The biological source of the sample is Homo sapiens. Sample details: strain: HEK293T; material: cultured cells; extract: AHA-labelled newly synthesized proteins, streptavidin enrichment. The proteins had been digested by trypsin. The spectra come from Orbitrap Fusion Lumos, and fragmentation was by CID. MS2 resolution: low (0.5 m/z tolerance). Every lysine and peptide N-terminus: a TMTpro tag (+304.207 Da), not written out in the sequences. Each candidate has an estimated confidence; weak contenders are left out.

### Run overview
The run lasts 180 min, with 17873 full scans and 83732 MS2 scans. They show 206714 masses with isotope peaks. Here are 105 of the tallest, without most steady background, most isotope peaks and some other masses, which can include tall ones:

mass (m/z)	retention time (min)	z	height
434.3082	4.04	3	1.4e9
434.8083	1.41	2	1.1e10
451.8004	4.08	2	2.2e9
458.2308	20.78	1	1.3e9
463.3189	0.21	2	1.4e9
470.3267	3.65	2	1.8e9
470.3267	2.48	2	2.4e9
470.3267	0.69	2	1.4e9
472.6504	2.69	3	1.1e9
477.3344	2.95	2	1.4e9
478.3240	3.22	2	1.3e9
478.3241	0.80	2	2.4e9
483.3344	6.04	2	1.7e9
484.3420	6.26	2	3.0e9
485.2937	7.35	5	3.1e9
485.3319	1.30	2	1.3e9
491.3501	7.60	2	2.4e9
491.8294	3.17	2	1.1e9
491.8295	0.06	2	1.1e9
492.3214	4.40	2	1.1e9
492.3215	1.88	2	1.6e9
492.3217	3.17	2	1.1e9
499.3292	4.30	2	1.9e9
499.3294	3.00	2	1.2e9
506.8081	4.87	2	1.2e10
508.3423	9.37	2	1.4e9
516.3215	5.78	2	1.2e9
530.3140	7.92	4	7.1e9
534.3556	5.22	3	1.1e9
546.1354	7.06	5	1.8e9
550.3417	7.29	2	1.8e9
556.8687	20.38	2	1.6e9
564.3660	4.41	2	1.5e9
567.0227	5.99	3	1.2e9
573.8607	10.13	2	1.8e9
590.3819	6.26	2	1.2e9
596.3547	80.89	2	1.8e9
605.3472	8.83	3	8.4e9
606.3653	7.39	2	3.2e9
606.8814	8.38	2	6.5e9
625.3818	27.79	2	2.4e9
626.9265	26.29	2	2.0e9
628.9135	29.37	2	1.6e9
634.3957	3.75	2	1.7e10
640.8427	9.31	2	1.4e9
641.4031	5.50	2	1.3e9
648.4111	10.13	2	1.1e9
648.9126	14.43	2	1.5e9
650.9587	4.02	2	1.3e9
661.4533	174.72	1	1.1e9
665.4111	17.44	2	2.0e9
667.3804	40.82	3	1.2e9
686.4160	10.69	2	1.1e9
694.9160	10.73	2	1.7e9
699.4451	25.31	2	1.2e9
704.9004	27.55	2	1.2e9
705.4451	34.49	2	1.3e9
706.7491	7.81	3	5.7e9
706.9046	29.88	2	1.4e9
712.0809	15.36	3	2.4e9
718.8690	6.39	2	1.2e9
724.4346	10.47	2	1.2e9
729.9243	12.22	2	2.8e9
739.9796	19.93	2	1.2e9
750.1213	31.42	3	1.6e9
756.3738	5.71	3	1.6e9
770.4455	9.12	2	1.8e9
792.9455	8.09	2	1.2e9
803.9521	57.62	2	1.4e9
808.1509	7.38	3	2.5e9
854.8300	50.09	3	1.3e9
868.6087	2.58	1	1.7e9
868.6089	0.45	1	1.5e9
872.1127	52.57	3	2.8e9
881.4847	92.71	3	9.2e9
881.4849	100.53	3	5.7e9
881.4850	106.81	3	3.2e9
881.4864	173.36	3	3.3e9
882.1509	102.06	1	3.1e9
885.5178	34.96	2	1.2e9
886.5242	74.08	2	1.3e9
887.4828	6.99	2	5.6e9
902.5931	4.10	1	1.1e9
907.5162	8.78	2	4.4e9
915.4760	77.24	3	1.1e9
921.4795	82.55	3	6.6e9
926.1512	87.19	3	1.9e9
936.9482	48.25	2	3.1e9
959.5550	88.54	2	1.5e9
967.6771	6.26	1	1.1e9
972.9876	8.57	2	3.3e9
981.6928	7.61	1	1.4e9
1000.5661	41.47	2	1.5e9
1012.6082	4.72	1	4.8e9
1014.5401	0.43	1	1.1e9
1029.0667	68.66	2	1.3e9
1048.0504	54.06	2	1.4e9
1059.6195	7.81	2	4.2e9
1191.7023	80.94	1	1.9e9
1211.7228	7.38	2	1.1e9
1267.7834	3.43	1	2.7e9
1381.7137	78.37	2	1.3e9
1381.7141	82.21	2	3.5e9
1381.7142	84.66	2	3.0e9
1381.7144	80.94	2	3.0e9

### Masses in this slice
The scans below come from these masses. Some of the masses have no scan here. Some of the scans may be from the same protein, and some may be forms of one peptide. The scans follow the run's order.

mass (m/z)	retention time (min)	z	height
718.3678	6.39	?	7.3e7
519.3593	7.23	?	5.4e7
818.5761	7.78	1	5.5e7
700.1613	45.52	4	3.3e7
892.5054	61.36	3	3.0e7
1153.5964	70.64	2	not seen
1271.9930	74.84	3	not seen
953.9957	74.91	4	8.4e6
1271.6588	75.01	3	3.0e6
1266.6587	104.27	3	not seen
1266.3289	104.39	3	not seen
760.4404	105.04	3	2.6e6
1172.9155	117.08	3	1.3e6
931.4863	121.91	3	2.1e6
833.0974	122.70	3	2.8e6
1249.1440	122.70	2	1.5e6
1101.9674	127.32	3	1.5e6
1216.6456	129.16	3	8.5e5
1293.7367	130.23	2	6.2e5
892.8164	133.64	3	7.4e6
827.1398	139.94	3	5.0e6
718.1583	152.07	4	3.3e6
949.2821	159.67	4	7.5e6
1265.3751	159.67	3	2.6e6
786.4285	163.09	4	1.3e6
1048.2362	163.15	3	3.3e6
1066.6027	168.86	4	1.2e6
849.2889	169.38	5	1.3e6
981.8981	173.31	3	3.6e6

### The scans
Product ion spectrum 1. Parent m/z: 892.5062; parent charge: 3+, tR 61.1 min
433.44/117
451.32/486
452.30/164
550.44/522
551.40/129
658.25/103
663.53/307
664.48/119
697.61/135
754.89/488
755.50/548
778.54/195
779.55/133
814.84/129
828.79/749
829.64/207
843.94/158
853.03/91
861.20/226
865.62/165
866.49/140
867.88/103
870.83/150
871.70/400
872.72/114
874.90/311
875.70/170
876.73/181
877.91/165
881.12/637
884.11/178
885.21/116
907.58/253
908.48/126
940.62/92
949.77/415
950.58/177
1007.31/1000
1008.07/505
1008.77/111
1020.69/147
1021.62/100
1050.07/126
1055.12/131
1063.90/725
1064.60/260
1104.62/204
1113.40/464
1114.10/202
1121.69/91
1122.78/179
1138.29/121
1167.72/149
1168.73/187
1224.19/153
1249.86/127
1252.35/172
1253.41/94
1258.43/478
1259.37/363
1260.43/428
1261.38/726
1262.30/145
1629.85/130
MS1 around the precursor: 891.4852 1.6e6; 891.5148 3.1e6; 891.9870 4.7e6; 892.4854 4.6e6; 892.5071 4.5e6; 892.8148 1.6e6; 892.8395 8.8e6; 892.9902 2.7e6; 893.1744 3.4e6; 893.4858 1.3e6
Top candidate: QKPSNTEDFIEDIVK [near certain, 99%]
Fragment ions: b12²⁺ (1007.31), b9²⁺ (828.79), b13²⁺ (1063.90), y2 (550.44), b8²⁺ (754.89), y1 (451.32), b14²⁺ (1113.40), b11²⁺ (949.77), y3 (663.53), y5 (907.58), y4 (778.54), b2 (865.62), y1 isotope (452.30), y7 (1167.72), y6 (1020.69), b7²⁺ or y9-H2O²⁺ (697.61), y2 isotope (551.40), y5 isotope (908.48), y3 isotope (664.48), y6 isotope (1021.62), b11-H2O²⁺ (940.62)

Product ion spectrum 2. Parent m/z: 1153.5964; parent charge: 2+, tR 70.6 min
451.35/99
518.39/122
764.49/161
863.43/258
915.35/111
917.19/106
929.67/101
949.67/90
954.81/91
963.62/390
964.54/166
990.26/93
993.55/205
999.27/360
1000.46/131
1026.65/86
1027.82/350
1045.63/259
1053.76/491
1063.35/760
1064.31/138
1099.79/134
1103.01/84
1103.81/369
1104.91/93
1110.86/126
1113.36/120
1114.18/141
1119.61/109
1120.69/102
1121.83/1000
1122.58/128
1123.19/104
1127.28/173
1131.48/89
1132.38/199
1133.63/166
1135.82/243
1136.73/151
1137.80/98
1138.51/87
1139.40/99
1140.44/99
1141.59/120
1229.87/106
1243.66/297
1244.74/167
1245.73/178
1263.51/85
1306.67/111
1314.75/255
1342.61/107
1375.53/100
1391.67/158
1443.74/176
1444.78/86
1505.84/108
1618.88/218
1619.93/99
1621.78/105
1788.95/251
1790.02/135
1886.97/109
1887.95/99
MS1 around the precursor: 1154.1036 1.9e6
Top candidate: DSEQVTVSLQNLGIHAGAY [near certain, 99%]
Fragment ions: b7 or b18²⁺ (1063.35), b15²⁺ (963.62), b16²⁺ (999.27), b17²⁺ (1027.82), y12 (1243.66), b7-H2O (1045.63), b5 (863.43), b14 (1788.95), b12 (1618.88), b9-H2O (1245.73), y14 (1443.74), y12 isotope (1244.74), b8-NH3 (1133.63), b4 (764.49), b10 (1391.67), b14 isotope (1790.02), y9 (915.35), y18 (1886.97), b11 (1505.84), y13 (1342.61), b12 isotope (1619.93), y18 isotope (1887.95), y14 isotope (1444.78)

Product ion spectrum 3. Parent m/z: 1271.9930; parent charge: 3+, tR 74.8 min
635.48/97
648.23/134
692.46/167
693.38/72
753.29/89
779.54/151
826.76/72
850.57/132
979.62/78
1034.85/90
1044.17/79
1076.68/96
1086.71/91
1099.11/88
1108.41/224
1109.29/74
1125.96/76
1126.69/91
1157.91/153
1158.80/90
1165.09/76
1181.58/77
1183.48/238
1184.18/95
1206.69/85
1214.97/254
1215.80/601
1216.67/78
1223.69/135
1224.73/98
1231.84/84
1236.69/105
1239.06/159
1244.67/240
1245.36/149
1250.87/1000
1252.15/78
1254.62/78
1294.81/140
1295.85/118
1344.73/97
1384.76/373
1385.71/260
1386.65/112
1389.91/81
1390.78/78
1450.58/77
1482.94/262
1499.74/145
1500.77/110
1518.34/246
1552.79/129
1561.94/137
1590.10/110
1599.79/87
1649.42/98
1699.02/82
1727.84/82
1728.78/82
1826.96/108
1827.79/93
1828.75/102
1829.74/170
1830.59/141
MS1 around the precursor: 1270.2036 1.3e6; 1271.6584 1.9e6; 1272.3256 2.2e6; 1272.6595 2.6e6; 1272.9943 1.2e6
Top candidate: LVSQTGPVHAPIFTM(+15.99)SVEVDGN(+0.98)SFEASGPSK [toss-up, 55%]; else LVSQ(+0.98)TGPVHAPIFTM(+15.99)SVEVDGNSFEASGPSK [long shot, 10%]; else something unlisted [long shot, 35%]
The fragments leave the site open.
Fragment ions (best match): b25²⁺ (1482.94), y11 (1385.71), b26²⁺ (1518.34), b18²⁺ (1108.41), y4 (692.46), b19²⁺ (1157.91), y5 (779.54), b10 (1294.81), b27²⁺ (1561.94), b9 (1223.69), y6 (850.57), b27-H2O²⁺ (1552.79), b10 isotope (1295.85), y11 isotope (1386.65), y12 (1500.77), b9 isotope (1224.73), y29²⁺ (1649.42), y3 (635.48), b23²⁺ (1344.73), y8 (1126.69), b8 (1086.71), b17-H2O²⁺ (1034.85), b18-H2O²⁺ (1099.11), y13 (1599.79), y30²⁺ (1699.02), y7 (979.62), b13²⁺ (826.76)

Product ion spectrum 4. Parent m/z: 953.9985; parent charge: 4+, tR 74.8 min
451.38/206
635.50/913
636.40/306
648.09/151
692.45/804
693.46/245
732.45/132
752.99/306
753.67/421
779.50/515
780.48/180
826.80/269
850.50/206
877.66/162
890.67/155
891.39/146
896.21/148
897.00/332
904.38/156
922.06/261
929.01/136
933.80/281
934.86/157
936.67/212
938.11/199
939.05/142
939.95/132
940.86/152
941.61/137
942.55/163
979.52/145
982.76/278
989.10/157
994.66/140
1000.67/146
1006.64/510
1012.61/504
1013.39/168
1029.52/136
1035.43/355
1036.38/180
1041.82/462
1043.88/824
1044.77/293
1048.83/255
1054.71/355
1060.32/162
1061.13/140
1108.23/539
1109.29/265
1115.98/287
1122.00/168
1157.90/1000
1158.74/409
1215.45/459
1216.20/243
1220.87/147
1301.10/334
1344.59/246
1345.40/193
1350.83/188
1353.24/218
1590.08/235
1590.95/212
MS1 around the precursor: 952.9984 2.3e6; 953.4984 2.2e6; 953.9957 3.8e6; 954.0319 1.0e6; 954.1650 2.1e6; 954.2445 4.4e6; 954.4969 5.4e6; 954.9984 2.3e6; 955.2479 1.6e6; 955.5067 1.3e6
Top candidate: LVSQTGPVHAPIFTM(+15.99)SVEVDGNSFEASGPSK [near certain, 99%]
Fragment ions: b19²⁺ (1157.90), y3 (635.50), b17²⁺ (1043.88), y4 (692.45), b18²⁺ (1108.23), y5 (779.50), b20²⁺ (1215.45), b22²⁺ (1301.10), b12²⁺ (752.99), y3 isotope (636.40), b13²⁺ (826.80), b23²⁺ (1344.59), y4 isotope (693.46), b28²⁺ (1590.08), y6 (850.50), y1 (451.38), y5 isotope (780.48), b6 (890.67), b10²⁺ (648.09), y7 (979.52), b15-H2O²⁺ (941.61), b4 (732.45)

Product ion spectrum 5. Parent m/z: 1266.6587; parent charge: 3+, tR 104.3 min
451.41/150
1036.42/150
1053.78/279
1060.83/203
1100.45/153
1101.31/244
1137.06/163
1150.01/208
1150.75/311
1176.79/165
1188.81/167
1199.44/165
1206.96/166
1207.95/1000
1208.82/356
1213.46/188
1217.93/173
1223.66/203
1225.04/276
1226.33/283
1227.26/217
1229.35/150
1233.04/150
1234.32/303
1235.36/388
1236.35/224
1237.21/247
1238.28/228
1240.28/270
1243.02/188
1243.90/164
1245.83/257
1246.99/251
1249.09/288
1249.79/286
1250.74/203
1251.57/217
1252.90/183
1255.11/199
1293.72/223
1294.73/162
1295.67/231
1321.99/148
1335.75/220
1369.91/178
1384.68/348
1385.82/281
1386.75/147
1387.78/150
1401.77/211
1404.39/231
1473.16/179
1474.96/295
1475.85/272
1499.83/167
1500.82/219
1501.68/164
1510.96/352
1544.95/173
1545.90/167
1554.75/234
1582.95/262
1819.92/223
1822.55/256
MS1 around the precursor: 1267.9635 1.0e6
Top candidate: LVSQTGPVHAPIFTMSVEVDGNSFEASGPSK selected as M+1 [long shot, 20%]; else LVSQ(+0.98)TGPVHAPIFTMSVEVDGNSFEASGPSK [long shot, 10%]; else LVSQTGPVHAPIFTMSVEVDGN(+0.98)SFEASGPSK [long shot, 5%]; else something unlisted [likely, 65%]
Fragment ions (best match): b21²⁺ (1235.36), y11 (1384.68), y11 isotope (1385.82), b26-H2O²⁺ (1500.82), b19²⁺ (1150.01), b9 (1223.66), y9 (1213.46), y12 (1499.83), b18²⁺ (1100.45), y1 (451.41)

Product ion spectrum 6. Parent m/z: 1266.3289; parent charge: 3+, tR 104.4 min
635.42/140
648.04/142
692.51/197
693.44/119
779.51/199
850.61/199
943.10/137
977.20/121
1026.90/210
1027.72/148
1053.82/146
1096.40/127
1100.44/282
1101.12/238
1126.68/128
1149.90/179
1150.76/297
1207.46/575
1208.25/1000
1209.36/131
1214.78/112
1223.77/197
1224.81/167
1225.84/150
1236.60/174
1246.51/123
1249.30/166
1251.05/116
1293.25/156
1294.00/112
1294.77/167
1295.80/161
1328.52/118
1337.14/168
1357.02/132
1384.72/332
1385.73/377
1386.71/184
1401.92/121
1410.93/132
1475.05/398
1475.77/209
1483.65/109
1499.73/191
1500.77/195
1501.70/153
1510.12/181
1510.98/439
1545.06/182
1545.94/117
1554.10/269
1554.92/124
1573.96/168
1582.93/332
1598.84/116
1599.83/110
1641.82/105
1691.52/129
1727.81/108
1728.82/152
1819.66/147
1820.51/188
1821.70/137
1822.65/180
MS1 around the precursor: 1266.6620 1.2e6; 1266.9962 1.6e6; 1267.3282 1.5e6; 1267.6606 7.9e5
Relative to scan 4, the neutral mass is about 16.00 Da lighter. Shared peaks include that scan's b10²⁺, y3, y4, y5 and y6. Moved by the same mass, divided by the ion's charge: scan 4's b18²⁺ to 1100.44, b19²⁺ to 1149.90, b20²⁺ to 1207.46.
Top candidate: LVSQTGPVHAPIFTMSVEVDGNSFEASGPSK [very likely, 90%]
Fragment ions: b20²⁺ (1207.46), y11 (1384.72), b18²⁺ (1100.44), y6 (850.61), y5 (779.51), b9 (1223.77), y4 (692.51), b26-H2O²⁺ (1500.77), y12 (1499.73), b26²⁺ (1510.12), b19²⁺ (1149.90), b9 isotope (1224.81), b10 (1294.77), b10 isotope (1295.80), b10²⁺ (648.04), y3 (635.42), y8 (1126.68), b16-H2O²⁺ (977.20), y13 (1598.84), y13 isotope (1599.83), y14 (1727.81)

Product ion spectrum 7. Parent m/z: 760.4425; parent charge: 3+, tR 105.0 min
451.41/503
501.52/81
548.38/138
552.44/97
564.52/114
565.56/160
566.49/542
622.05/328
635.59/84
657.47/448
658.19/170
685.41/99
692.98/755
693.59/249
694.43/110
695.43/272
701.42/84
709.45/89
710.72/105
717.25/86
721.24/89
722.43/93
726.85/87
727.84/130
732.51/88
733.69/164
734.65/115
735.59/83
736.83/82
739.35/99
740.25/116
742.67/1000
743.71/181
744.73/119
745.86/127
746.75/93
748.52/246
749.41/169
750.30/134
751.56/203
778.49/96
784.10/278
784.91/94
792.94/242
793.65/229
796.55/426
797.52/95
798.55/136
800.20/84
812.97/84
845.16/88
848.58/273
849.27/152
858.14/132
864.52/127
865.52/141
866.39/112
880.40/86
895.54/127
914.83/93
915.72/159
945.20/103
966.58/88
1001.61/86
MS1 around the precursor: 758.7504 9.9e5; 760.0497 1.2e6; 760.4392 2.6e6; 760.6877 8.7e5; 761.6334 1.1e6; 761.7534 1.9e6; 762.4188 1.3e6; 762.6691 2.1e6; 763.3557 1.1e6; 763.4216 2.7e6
Top candidate: VADNLAIQLAAVTEDK [near certain, 99%]
Fragment ions: b12²⁺ (742.67), b11²⁺ (692.98), y2 (566.49), y1 (451.41), b10²⁺ (657.47), y4 (796.55), b9²⁺ (622.05), y3 (695.43), b8²⁺ (565.56), y5 (895.54), y4 isotope (797.52), y6 (966.58), b7 (1001.61)

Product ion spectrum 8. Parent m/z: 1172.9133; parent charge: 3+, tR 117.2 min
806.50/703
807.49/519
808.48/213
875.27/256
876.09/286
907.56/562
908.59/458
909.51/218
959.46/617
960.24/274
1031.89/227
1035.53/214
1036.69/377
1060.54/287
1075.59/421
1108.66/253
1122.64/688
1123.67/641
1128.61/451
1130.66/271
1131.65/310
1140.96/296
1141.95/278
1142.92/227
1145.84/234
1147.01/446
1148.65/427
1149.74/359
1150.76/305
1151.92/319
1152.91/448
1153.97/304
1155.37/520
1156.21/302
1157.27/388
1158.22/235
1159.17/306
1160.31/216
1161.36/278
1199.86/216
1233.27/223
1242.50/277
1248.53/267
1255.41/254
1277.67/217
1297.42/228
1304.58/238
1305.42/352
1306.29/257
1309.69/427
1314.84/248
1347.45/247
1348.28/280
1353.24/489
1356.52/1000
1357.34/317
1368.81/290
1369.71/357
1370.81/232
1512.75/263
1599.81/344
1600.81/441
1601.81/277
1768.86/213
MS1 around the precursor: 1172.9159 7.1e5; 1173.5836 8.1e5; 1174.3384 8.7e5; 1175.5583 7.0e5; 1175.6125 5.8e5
Top candidate: VASSSSGNNFLSGSPASPMGDILQTPQFQMR selected as M+1 [toss-up, 50%]; else VASSSSGNNFLSGSPASPMGDILQ(+0.98)TPQFQMR [long shot, 5%]; else something unlisted [toss-up, 45%]
The 1 Da shift has two readings: isotope or deamidation.
Fragment ions (best match): y6 (806.50), y17²⁺ (959.46), y7 (907.56), y9 (1148.65), y9 isotope (1149.74), b24²⁺ (1305.42), b14 (1599.81), b11 (1368.81), y9-H2O (1130.66), b13 (1512.75), y15²⁺ (875.27), b9 (1108.66), y25²⁺ (1347.45), y8 (1035.53)

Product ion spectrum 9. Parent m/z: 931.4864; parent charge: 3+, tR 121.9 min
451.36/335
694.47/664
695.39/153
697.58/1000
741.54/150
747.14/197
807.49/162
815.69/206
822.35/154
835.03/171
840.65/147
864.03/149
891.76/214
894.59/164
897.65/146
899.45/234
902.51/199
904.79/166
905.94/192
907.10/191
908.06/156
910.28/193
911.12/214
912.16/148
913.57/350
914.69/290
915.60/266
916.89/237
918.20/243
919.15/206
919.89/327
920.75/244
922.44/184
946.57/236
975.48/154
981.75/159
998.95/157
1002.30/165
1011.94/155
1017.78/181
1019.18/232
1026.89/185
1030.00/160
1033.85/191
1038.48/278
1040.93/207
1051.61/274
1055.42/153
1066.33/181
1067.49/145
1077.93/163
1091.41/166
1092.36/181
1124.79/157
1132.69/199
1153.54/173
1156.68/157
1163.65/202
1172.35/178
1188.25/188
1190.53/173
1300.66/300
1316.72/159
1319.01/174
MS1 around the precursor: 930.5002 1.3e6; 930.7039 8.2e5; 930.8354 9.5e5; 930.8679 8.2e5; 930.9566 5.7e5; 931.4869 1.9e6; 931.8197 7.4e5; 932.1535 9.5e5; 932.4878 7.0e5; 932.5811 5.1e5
Top candidate: LALNVMADNFVFDGSSLPADVHR [near certain, 99%]
Fragment ions: b10²⁺ (697.58), y6 (694.47), y12 (1300.66), y10 (1038.48), b6 (946.57), b5 (815.69), b8 (1132.69), b11²⁺ (747.14), y22²⁺ (1188.25), b7 (1017.78), y11 (1153.54), y8 (894.59), y7 (807.49), y9 (981.75), y6 isotope (695.39)

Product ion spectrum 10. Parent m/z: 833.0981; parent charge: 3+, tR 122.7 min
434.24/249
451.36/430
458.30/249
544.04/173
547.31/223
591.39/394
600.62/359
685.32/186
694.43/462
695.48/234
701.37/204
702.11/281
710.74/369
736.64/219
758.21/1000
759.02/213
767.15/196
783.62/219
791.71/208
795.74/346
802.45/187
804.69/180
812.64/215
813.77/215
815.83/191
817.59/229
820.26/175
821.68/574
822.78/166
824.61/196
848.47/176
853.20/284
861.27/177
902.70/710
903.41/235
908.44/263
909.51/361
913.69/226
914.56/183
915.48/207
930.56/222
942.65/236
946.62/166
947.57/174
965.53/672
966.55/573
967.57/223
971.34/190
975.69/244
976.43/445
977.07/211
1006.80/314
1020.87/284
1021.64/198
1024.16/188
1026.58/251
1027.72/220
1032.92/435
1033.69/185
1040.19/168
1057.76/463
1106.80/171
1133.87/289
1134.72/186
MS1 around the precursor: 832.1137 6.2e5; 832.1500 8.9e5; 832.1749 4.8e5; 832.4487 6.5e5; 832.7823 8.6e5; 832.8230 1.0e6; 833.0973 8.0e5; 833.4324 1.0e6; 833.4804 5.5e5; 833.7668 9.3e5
Top candidate: SQAPLESSLDSLGDVFLDSGR [very likely, 90%]
Fragment ions: b12-H2O²⁺ (758.21), b15²⁺ (902.70), y9 (965.53), y6 (694.43), b16²⁺ (976.43), b17²⁺ (1032.92), b3 (591.39), b11²⁺ (710.74), b13²⁺ (795.74), b19²⁺ (1133.87), b14²⁺ (853.20), y8 (908.44), y4 (434.24), y6 isotope (695.48), y5 (547.31), b6 (930.56), b12²⁺ (767.15)

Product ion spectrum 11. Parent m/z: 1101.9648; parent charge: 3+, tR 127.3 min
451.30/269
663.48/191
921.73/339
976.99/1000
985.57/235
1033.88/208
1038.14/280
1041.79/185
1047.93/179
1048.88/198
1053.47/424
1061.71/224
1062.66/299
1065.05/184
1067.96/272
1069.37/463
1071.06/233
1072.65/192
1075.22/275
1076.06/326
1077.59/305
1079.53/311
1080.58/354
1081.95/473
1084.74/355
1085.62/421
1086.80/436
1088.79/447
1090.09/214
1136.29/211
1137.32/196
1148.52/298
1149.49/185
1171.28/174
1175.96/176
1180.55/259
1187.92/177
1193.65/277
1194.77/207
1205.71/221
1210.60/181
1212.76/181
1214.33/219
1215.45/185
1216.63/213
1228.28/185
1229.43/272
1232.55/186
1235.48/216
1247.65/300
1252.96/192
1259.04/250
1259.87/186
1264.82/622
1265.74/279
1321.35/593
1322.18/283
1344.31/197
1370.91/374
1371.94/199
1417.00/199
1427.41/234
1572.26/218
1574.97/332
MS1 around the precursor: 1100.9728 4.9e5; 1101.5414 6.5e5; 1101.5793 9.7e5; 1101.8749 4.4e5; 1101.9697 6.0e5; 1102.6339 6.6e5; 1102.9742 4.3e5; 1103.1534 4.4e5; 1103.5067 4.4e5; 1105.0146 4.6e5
Top candidate: AAVTEDKYEILQSVDDAAIVIK [near certain, 99%]
Fragment ions: y17²⁺ or b18²⁺ (1264.82), b19²⁺ (1321.35), b20²⁺ (1370.91), b11²⁺ (921.73), y9 (1247.65), y8 (1148.52), b16²⁺ (1193.65), b17²⁺ (1229.43), y1 (451.30), b12²⁺ (985.57), b21²⁺ (1427.41), b15²⁺ (1136.29), y7 (1033.88), y3 (663.48), y8 isotope (1149.49)

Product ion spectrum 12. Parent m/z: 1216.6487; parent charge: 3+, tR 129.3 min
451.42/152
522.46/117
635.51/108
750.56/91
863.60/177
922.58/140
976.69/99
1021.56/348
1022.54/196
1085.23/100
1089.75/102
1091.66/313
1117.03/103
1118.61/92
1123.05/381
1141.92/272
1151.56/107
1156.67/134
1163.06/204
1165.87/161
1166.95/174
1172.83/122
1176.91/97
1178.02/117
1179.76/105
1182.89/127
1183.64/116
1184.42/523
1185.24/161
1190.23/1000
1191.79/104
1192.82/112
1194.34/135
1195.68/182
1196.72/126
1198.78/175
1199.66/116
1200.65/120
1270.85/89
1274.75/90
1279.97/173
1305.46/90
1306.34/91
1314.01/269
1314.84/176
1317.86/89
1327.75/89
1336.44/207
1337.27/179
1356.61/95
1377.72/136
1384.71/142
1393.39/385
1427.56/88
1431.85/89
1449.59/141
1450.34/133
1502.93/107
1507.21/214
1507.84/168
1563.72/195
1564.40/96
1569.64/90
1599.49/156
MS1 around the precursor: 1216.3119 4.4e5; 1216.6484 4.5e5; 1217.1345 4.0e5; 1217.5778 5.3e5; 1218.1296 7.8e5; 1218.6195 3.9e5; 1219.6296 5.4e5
Top candidate: MADHYVPVPGGPNNN(+0.98)NYANVELILDIAK [long shot, 20%]; else MADHYVPVPGGPNN(+0.98)NNYANVELILDIAK [long shot, 20%]; else MADHYVPVPGGPN(+0.98)NNNYANVELILDIAK [long shot, 20%]; else MADHYVPVPGGPNNNN(+0.98)YANVELILDIAK [long shot, 20%]
Fragment ions (best match): b23²⁺ (1393.39), b6 (1021.56), b25²⁺ (1507.21), b6 isotope (1022.54), b26²⁺ (1563.72), y5 (863.60), b27²⁺ (1599.49), y1 (451.42), b5 (922.58), y2 (522.46), y3 (635.51), y11 (1502.93), y7 (1089.75), y6 (976.69), b7 (1118.61), y4 (750.56), y9 (1317.86), b22-H2O²⁺ (1327.75), y10 (1431.85)

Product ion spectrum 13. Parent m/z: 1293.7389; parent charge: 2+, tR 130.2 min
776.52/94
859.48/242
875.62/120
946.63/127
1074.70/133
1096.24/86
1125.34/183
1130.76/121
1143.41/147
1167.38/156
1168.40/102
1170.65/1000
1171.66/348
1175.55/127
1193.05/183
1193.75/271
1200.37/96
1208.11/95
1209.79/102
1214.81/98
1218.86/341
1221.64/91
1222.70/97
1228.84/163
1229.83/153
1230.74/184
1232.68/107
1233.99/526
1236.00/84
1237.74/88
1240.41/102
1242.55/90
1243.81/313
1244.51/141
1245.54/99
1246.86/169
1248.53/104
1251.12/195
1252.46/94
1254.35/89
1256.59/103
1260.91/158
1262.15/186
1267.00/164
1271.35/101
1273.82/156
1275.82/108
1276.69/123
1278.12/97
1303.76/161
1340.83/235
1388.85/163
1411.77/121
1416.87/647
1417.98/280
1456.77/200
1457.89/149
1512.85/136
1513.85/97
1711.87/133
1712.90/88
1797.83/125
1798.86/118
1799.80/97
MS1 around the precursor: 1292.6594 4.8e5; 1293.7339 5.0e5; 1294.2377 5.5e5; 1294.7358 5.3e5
Top candidate: IASSIVAQTAGIPTLPWSGSGLR [very likely, 90%]
Fragment ions: y11 (1170.65), b12 (1416.87), y11 isotope (1171.66), a10 (1218.86), b12 isotope (1417.98), y8 (859.48), y13 (1340.83), b10 (1246.86), b10-H2O (1228.84), a12 (1388.85), b11 (1303.76), y15 (1512.85), y17 (1711.87), b8 (1074.70), b7 (946.63), y14 (1411.77), b6 (875.62), a11 (1275.82), b5 (776.52), y17 isotope (1712.90)

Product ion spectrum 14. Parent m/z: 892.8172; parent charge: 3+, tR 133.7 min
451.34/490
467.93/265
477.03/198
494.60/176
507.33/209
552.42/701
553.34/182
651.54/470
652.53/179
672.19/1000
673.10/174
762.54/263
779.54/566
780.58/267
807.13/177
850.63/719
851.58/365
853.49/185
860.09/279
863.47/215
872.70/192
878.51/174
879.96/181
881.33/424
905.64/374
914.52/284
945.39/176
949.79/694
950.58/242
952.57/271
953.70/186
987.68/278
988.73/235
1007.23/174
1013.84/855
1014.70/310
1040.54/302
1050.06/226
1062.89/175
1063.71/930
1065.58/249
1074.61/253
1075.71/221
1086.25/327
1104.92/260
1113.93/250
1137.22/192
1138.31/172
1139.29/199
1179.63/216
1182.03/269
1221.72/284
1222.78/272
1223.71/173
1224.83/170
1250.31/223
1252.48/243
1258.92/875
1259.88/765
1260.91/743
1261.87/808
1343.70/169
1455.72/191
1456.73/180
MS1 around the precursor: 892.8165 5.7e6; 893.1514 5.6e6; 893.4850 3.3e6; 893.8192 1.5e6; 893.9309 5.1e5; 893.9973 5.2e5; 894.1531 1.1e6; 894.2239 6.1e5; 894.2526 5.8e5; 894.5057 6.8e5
Top candidate: SDMNTVLNYIFSHAQVTK [near certain, 99%]
Fragment ions: b9²⁺ (672.19), b15²⁺ (1013.84), y5 (850.63), y2 (552.42), b14²⁺ (949.79), y4 (779.54), y1 (451.34), y3 (651.54), y5 isotope (851.58), y8 (1221.72), y6 (987.68), y8 isotope (1222.78), b6 (952.57), y4 isotope (780.58), y4-NH3 or y17³⁺ (762.54), y7 (1074.61), b17²⁺ (1113.93), b7 (1065.58), b8 (1179.63), b2 (507.33), b10 (1455.72), b6 isotope (953.70), b5 (853.49), y2 isotope (553.34), b10 isotope (1456.73), y3 isotope (652.53)

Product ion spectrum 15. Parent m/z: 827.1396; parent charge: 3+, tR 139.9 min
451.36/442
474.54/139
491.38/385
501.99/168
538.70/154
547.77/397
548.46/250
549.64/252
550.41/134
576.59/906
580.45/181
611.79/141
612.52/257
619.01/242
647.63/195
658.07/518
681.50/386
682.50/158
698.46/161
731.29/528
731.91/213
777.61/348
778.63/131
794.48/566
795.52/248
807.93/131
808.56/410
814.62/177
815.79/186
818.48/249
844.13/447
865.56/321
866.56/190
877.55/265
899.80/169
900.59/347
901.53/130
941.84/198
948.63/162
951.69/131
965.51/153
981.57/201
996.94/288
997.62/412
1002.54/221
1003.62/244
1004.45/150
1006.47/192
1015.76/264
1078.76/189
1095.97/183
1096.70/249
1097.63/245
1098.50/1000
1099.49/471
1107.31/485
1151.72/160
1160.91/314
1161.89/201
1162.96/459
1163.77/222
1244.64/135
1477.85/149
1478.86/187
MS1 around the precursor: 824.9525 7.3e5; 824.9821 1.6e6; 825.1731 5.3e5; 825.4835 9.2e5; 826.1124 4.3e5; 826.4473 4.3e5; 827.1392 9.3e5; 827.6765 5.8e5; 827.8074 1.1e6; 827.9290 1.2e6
Top candidate: VEFATLQEALAHALTEK [near certain, 99%]
Fragment ions: y4 (794.48), y1 (451.36), y3 (681.50), y5 (865.56), y4 isotope (795.52), y6 (1002.54), b9²⁺ (647.63), y5 isotope (866.56), y2 (580.45), y12²⁺ (814.62), y6²⁺ (501.99), y3 isotope (682.50), b6 (965.51), b11 (1477.85), b8²⁺ (611.79), b12²⁺ (807.93)

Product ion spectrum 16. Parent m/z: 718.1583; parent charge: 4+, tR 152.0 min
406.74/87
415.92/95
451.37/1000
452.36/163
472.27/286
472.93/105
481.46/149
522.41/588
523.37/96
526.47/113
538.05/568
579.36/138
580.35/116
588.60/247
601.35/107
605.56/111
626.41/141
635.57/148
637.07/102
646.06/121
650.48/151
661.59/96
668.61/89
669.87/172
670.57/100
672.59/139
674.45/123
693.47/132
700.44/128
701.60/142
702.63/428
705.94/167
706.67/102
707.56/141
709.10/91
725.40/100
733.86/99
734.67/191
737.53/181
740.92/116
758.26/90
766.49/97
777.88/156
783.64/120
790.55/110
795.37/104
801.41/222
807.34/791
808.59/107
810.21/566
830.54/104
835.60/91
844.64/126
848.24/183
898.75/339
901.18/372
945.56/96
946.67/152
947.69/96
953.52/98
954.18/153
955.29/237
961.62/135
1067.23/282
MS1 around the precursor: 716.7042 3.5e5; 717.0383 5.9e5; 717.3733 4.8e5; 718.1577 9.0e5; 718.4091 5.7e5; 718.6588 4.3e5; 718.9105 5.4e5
Top candidate: QQLSSLITDLQSSISNLSQAK [near certain, 99%]
Fragment ions: y1 (451.37), y2 (522.41), b7²⁺ (538.05), b12²⁺ (810.21), b10²⁺ (702.63), b14-H2O²⁺ (901.18), y14²⁺ (898.75), b17²⁺ (1067.23), y15²⁺ (955.29), y13²⁺ (848.24), y4 (737.53), y10²⁺ (669.87), y1 isotope (452.36), y3 (650.48), b6 (961.62), b3 (674.45), y12²⁺ (790.55), b5-H2O (830.54), y11²⁺ (733.86), b11²⁺ (766.49), y2 isotope (523.37)

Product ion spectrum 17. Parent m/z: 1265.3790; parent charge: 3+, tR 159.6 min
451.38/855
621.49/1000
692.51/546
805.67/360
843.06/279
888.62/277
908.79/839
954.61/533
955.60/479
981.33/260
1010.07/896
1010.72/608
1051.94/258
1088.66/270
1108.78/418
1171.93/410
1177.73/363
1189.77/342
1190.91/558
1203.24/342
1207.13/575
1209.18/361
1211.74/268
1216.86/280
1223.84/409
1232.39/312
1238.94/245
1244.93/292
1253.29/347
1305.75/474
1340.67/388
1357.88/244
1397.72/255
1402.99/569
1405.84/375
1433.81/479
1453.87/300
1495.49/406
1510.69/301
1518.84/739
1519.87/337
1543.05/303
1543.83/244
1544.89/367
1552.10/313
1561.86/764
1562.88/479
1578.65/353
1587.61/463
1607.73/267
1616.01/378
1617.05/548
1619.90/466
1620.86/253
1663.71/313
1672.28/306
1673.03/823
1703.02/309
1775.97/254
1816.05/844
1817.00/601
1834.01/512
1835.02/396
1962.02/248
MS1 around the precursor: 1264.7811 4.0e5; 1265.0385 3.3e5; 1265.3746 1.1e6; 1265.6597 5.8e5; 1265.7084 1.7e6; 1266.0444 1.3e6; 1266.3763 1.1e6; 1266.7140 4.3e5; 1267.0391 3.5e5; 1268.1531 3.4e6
Top candidate: LTAQVASLTSELTTLNATIQQQDQELAGLK [very likely, 90%]
Fragment ions: y3 (621.49), b17²⁺ (1010.07), y1 (451.38), y11 (1561.86), b12 (1518.84), y4 (692.51), b15 (1834.01), y10 (1433.81), y11 isotope (1562.88), y9 (1305.75), b13 (1619.90), b27²⁺ (1587.61), b25²⁺ (1495.49), b15 isotope (1835.02), b28²⁺ (1616.01), b11 (1405.84), y8 (1177.73), y5 (805.67), b9 (1189.77), b12 isotope (1519.87), b26²⁺ (1552.10), b14-H2O (1703.02), b29²⁺ (1672.28), b26-H2O²⁺ (1543.05), y24²⁺ (1453.87), b21²⁺ (1244.93), b6 or y13²⁺ (888.62), b8 (1088.66), y15²⁺ (981.33), b18-H2O²⁺ (1051.94), y13 (1775.97), b13 isotope (1620.86), b23-H2O²⁺ (1357.88)

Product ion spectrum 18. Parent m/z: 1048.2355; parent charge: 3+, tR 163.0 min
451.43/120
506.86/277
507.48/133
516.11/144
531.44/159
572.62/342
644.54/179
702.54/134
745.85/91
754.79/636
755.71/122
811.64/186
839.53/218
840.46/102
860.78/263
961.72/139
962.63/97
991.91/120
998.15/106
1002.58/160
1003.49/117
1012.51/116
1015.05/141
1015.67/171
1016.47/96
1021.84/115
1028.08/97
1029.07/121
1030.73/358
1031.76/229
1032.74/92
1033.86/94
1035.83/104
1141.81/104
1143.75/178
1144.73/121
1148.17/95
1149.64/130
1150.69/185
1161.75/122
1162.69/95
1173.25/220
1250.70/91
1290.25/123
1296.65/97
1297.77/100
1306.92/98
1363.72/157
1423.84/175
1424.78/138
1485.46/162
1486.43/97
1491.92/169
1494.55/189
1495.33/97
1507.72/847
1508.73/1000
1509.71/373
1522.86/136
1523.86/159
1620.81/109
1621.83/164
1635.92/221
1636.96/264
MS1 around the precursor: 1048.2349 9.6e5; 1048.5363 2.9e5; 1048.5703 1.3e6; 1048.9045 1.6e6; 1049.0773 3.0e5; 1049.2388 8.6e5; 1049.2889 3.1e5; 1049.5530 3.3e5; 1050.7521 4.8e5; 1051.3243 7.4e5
Top candidate: LILSETSIFDVLPNFFYHSNQVVR [near certain, 99%]
Fragment ions: y12 (1507.72), y12²⁺ (754.79), b7-H2O (1030.73), b12 isotope (1636.96), b7-H2O isotope (1031.76), b12 (1635.92), y7 (839.53), b3 (644.54), b8-H2O or b17-H2O²⁺ (1143.75), b10 (1423.84), y8 (1002.58), b11 isotope (1523.86), b2 (531.44), b6 (961.72), b10 isotope (1424.78), b11 (1522.86), y6 (702.54), y9 (1149.64), b8 (1161.75), y8 isotope (1003.49), y13 (1620.81), y7 isotope (840.46), y22²⁺ (1306.92), b6 isotope (962.63), y10 (1296.65), b8 isotope (1162.69)

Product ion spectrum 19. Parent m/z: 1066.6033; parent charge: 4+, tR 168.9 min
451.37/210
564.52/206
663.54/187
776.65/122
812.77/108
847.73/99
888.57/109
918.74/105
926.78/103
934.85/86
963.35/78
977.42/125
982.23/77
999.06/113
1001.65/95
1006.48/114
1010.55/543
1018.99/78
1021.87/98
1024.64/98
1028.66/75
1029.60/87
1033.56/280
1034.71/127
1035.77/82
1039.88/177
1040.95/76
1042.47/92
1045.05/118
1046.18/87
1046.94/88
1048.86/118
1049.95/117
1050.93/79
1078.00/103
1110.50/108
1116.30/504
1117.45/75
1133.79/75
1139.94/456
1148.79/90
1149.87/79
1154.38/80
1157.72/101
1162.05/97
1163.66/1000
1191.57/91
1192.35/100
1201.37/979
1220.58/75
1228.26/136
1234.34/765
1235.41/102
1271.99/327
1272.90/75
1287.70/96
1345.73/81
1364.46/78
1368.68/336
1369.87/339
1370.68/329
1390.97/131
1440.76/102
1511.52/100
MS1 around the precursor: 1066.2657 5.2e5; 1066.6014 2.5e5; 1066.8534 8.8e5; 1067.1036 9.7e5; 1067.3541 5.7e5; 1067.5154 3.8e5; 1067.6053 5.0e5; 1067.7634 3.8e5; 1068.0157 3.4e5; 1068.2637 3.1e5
Top candidate: VADNLAIQLAAVTEDKYEILQSVDDAAIVIK plus a sodium ion in place of a proton (+21.982 Da), site not determined [toss-up, 40%]; else something unlisted [toss-up, 60%]
Fragment ions: y1 (451.37), y2 (564.52), y3 (663.54), y19²⁺ (1390.97), y4 (776.65), b6 (888.57), y16³⁺ (812.77), y6 (918.74), y20²⁺ (1440.76), y22²⁺ (1511.52), y5 (847.73), y30³⁺ (1287.70), b7 (1001.65)

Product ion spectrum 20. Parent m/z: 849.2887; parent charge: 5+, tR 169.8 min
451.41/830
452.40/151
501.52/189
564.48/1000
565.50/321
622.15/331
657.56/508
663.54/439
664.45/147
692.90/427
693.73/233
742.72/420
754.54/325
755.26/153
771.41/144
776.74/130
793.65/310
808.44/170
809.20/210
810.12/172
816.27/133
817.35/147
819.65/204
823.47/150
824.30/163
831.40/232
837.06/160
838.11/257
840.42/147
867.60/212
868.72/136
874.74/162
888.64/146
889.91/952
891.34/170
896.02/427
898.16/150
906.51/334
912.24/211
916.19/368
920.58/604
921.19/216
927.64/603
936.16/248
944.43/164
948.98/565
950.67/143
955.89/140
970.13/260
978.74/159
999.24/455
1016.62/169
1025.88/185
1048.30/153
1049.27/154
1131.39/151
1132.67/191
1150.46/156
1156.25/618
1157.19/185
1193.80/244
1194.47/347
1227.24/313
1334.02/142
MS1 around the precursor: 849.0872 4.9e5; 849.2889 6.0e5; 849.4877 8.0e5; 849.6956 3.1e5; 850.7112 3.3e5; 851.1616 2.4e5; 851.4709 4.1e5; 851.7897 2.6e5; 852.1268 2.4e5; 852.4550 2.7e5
Top candidate: VADNLAIQLAAVTEDKYEILQSVDDAAIVIK selected as M+1 [likely, 80%]; else something unlisted [long shot, 20%]
Fragment ions: y2 (564.48), y1 (451.41), y19³⁺ (920.58), y3 (663.54), y2 isotope (565.50), y7-NH3 (1016.62), b16²⁺ (1131.39), y1 isotope (452.40), b5 (817.35), y3 isotope (664.45), b6 (888.64), b19²⁺ (1334.02), y4 (776.74)

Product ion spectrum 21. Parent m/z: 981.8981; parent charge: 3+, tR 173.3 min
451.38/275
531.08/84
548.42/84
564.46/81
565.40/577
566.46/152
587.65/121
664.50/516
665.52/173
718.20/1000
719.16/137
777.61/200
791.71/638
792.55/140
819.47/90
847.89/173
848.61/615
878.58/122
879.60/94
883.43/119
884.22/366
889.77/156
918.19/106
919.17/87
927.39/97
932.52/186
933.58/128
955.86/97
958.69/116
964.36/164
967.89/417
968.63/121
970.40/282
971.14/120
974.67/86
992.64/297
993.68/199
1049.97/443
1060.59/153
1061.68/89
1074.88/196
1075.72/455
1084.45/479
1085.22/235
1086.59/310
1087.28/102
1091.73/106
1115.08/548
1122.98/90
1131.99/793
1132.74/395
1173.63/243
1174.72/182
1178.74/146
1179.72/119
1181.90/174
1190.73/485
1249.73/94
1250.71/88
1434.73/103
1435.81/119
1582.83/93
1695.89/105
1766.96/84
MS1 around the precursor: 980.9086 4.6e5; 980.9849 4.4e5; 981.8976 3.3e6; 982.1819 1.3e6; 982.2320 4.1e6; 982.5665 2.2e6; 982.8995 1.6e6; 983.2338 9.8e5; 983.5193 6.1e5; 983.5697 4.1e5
Top candidate: NGETLLGAINFFIASVNTLVNK [near certain, 99%]
Fragment ions: b11²⁺ (718.20), b19-H2O²⁺ (1131.99), b12²⁺ (791.71), y2 (565.40), y3 (664.50), b18²⁺ (1084.45), b16-H2O²⁺ (967.89), y6 (992.64), y1 (451.38), b9 (1173.63), y4 (777.61), y6 isotope (993.68), b6 (932.52), b9 isotope (1174.72), y3 isotope (665.52), b13²⁺ (847.89), b8 (1060.59), y2 isotope (566.46), y8 (1178.74), b6 isotope (933.58), y5 (878.58), b14²⁺ (883.43), y8 isotope (1179.72), y7 (1091.73), b15-H2O²⁺ (918.19), b11 (1434.73), b15²⁺ (927.39), y9 (1249.73), b5 (819.47), b8 isotope (1061.68), y9 isotope (1250.71), y6-H2O (974.67), y2-NH3 (548.42)

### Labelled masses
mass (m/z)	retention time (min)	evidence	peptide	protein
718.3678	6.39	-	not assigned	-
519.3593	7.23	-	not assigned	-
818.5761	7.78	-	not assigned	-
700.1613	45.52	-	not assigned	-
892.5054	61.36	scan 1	QKPSNTEDFIEDIVK	RECQL
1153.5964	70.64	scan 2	DSEQVTVSLQNLGIHAGAY	RECQL
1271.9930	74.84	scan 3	LVSQTGPVHAPIFTM(+15.99)SVEVDGN(+0.98)SFEASGPSK (uncertain)	ILF3, if the peptide is right
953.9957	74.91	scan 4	LVSQTGPVHAPIFTM(+15.99)SVEVDGNSFEASGPSK	ILF3
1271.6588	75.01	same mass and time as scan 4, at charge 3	LVSQTGPVHAPIFTM(+15.99)SVEVDGNSFEASGPSK	ILF3
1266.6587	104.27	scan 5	LVSQTGPVHAPIFTMSVEVDGNSFEASGPSK selected as M+1 (only a guess)	ILF3, if the peptide is right
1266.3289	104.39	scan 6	LVSQTGPVHAPIFTMSVEVDGNSFEASGPSK	ILF3
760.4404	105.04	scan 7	VADNLAIQLAAVTEDK	ILF3
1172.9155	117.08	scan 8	VASSSSGNNFLSGSPASPMGDILQTPQFQMR selected as M+1 (only a guess)	NUMA1, if the peptide is right
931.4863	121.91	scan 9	LALNVMADNFVFDGSSLPADVHR	CLPTM1L
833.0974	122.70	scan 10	SQAPLESSLDSLGDVFLDSGR	NUMA1
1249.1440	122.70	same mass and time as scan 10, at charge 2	SQAPLESSLDSLGDVFLDSGR	NUMA1
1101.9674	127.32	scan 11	AAVTEDKYEILQSVDDAAIVIK	ILF3
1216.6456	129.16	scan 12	MADHYVPVPGGPNNN(+0.98)NYANVELILDIAK (uncertain)	ACACA
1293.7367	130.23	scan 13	IASSIVAQTAGIPTLPWSGSGLR	ACACA
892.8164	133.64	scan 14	SDMNTVLNYIFSHAQVTK	ACACA
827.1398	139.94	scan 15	VEFATLQEALAHALTEK	NUMA1
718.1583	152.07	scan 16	QQLSSLITDLQSSISNLSQAK	NUMA1
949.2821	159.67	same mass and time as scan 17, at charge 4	LTAQVASLTSELTTLNATIQQQDQELAGLK	NUMA1
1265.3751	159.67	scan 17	LTAQVASLTSELTTLNATIQQQDQELAGLK	NUMA1
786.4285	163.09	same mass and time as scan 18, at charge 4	LILSETSIFDVLPNFFYHSNQVVR	ACACA
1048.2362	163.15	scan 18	LILSETSIFDVLPNFFYHSNQVVR	ACACA
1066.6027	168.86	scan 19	VADNLAIQLAAVTEDKYEILQSVDDAAIVIK and a sodium ion in place of a proton (+21.982 Da), position not fixed by the fragments (only a guess)	ILF3, if the peptide is right
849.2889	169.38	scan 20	VADNLAIQLAAVTEDKYEILQSVDDAAIVIK selected as M+1 (uncertain)	ILF3, if the peptide is right
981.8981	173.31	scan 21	NGETLLGAINFFIASVNTLVNK	ARFIP1

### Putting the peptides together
- Scans 1 and 2: 2 peptides of ATP-dependent DNA helicase Q1 (RECQL, P46063). These scans cover residues 292-306 and 326-344 of its 649 residues.
- Scans 4, 6, 7 and 11: 3 peptides of Interleukin enhancer-binding factor 3 (ILF3, Q12906). These scans cover residues 128-158 and 420-450 of its 894 residues. Scans 3, 5, 19 and 20 may belong here too.
- Scans 10, 15, 16 and 17: 4 peptides of Nuclear mitotic apparatus protein 1 (NUMA1, Q14980). These scans cover residues 462-482, 496-525, 1043-1059 and 1782-1802 of its 2115 residues. Scan 8 may belong here too.
- Scans 12, 13, 14 and 18: 4 peptides of Acetyl-CoA carboxylase 1 (ACACA, Q13085). These scans cover residues 171-198, 244-266, 1019-1036 and 1123-1146 of its 2346 residues.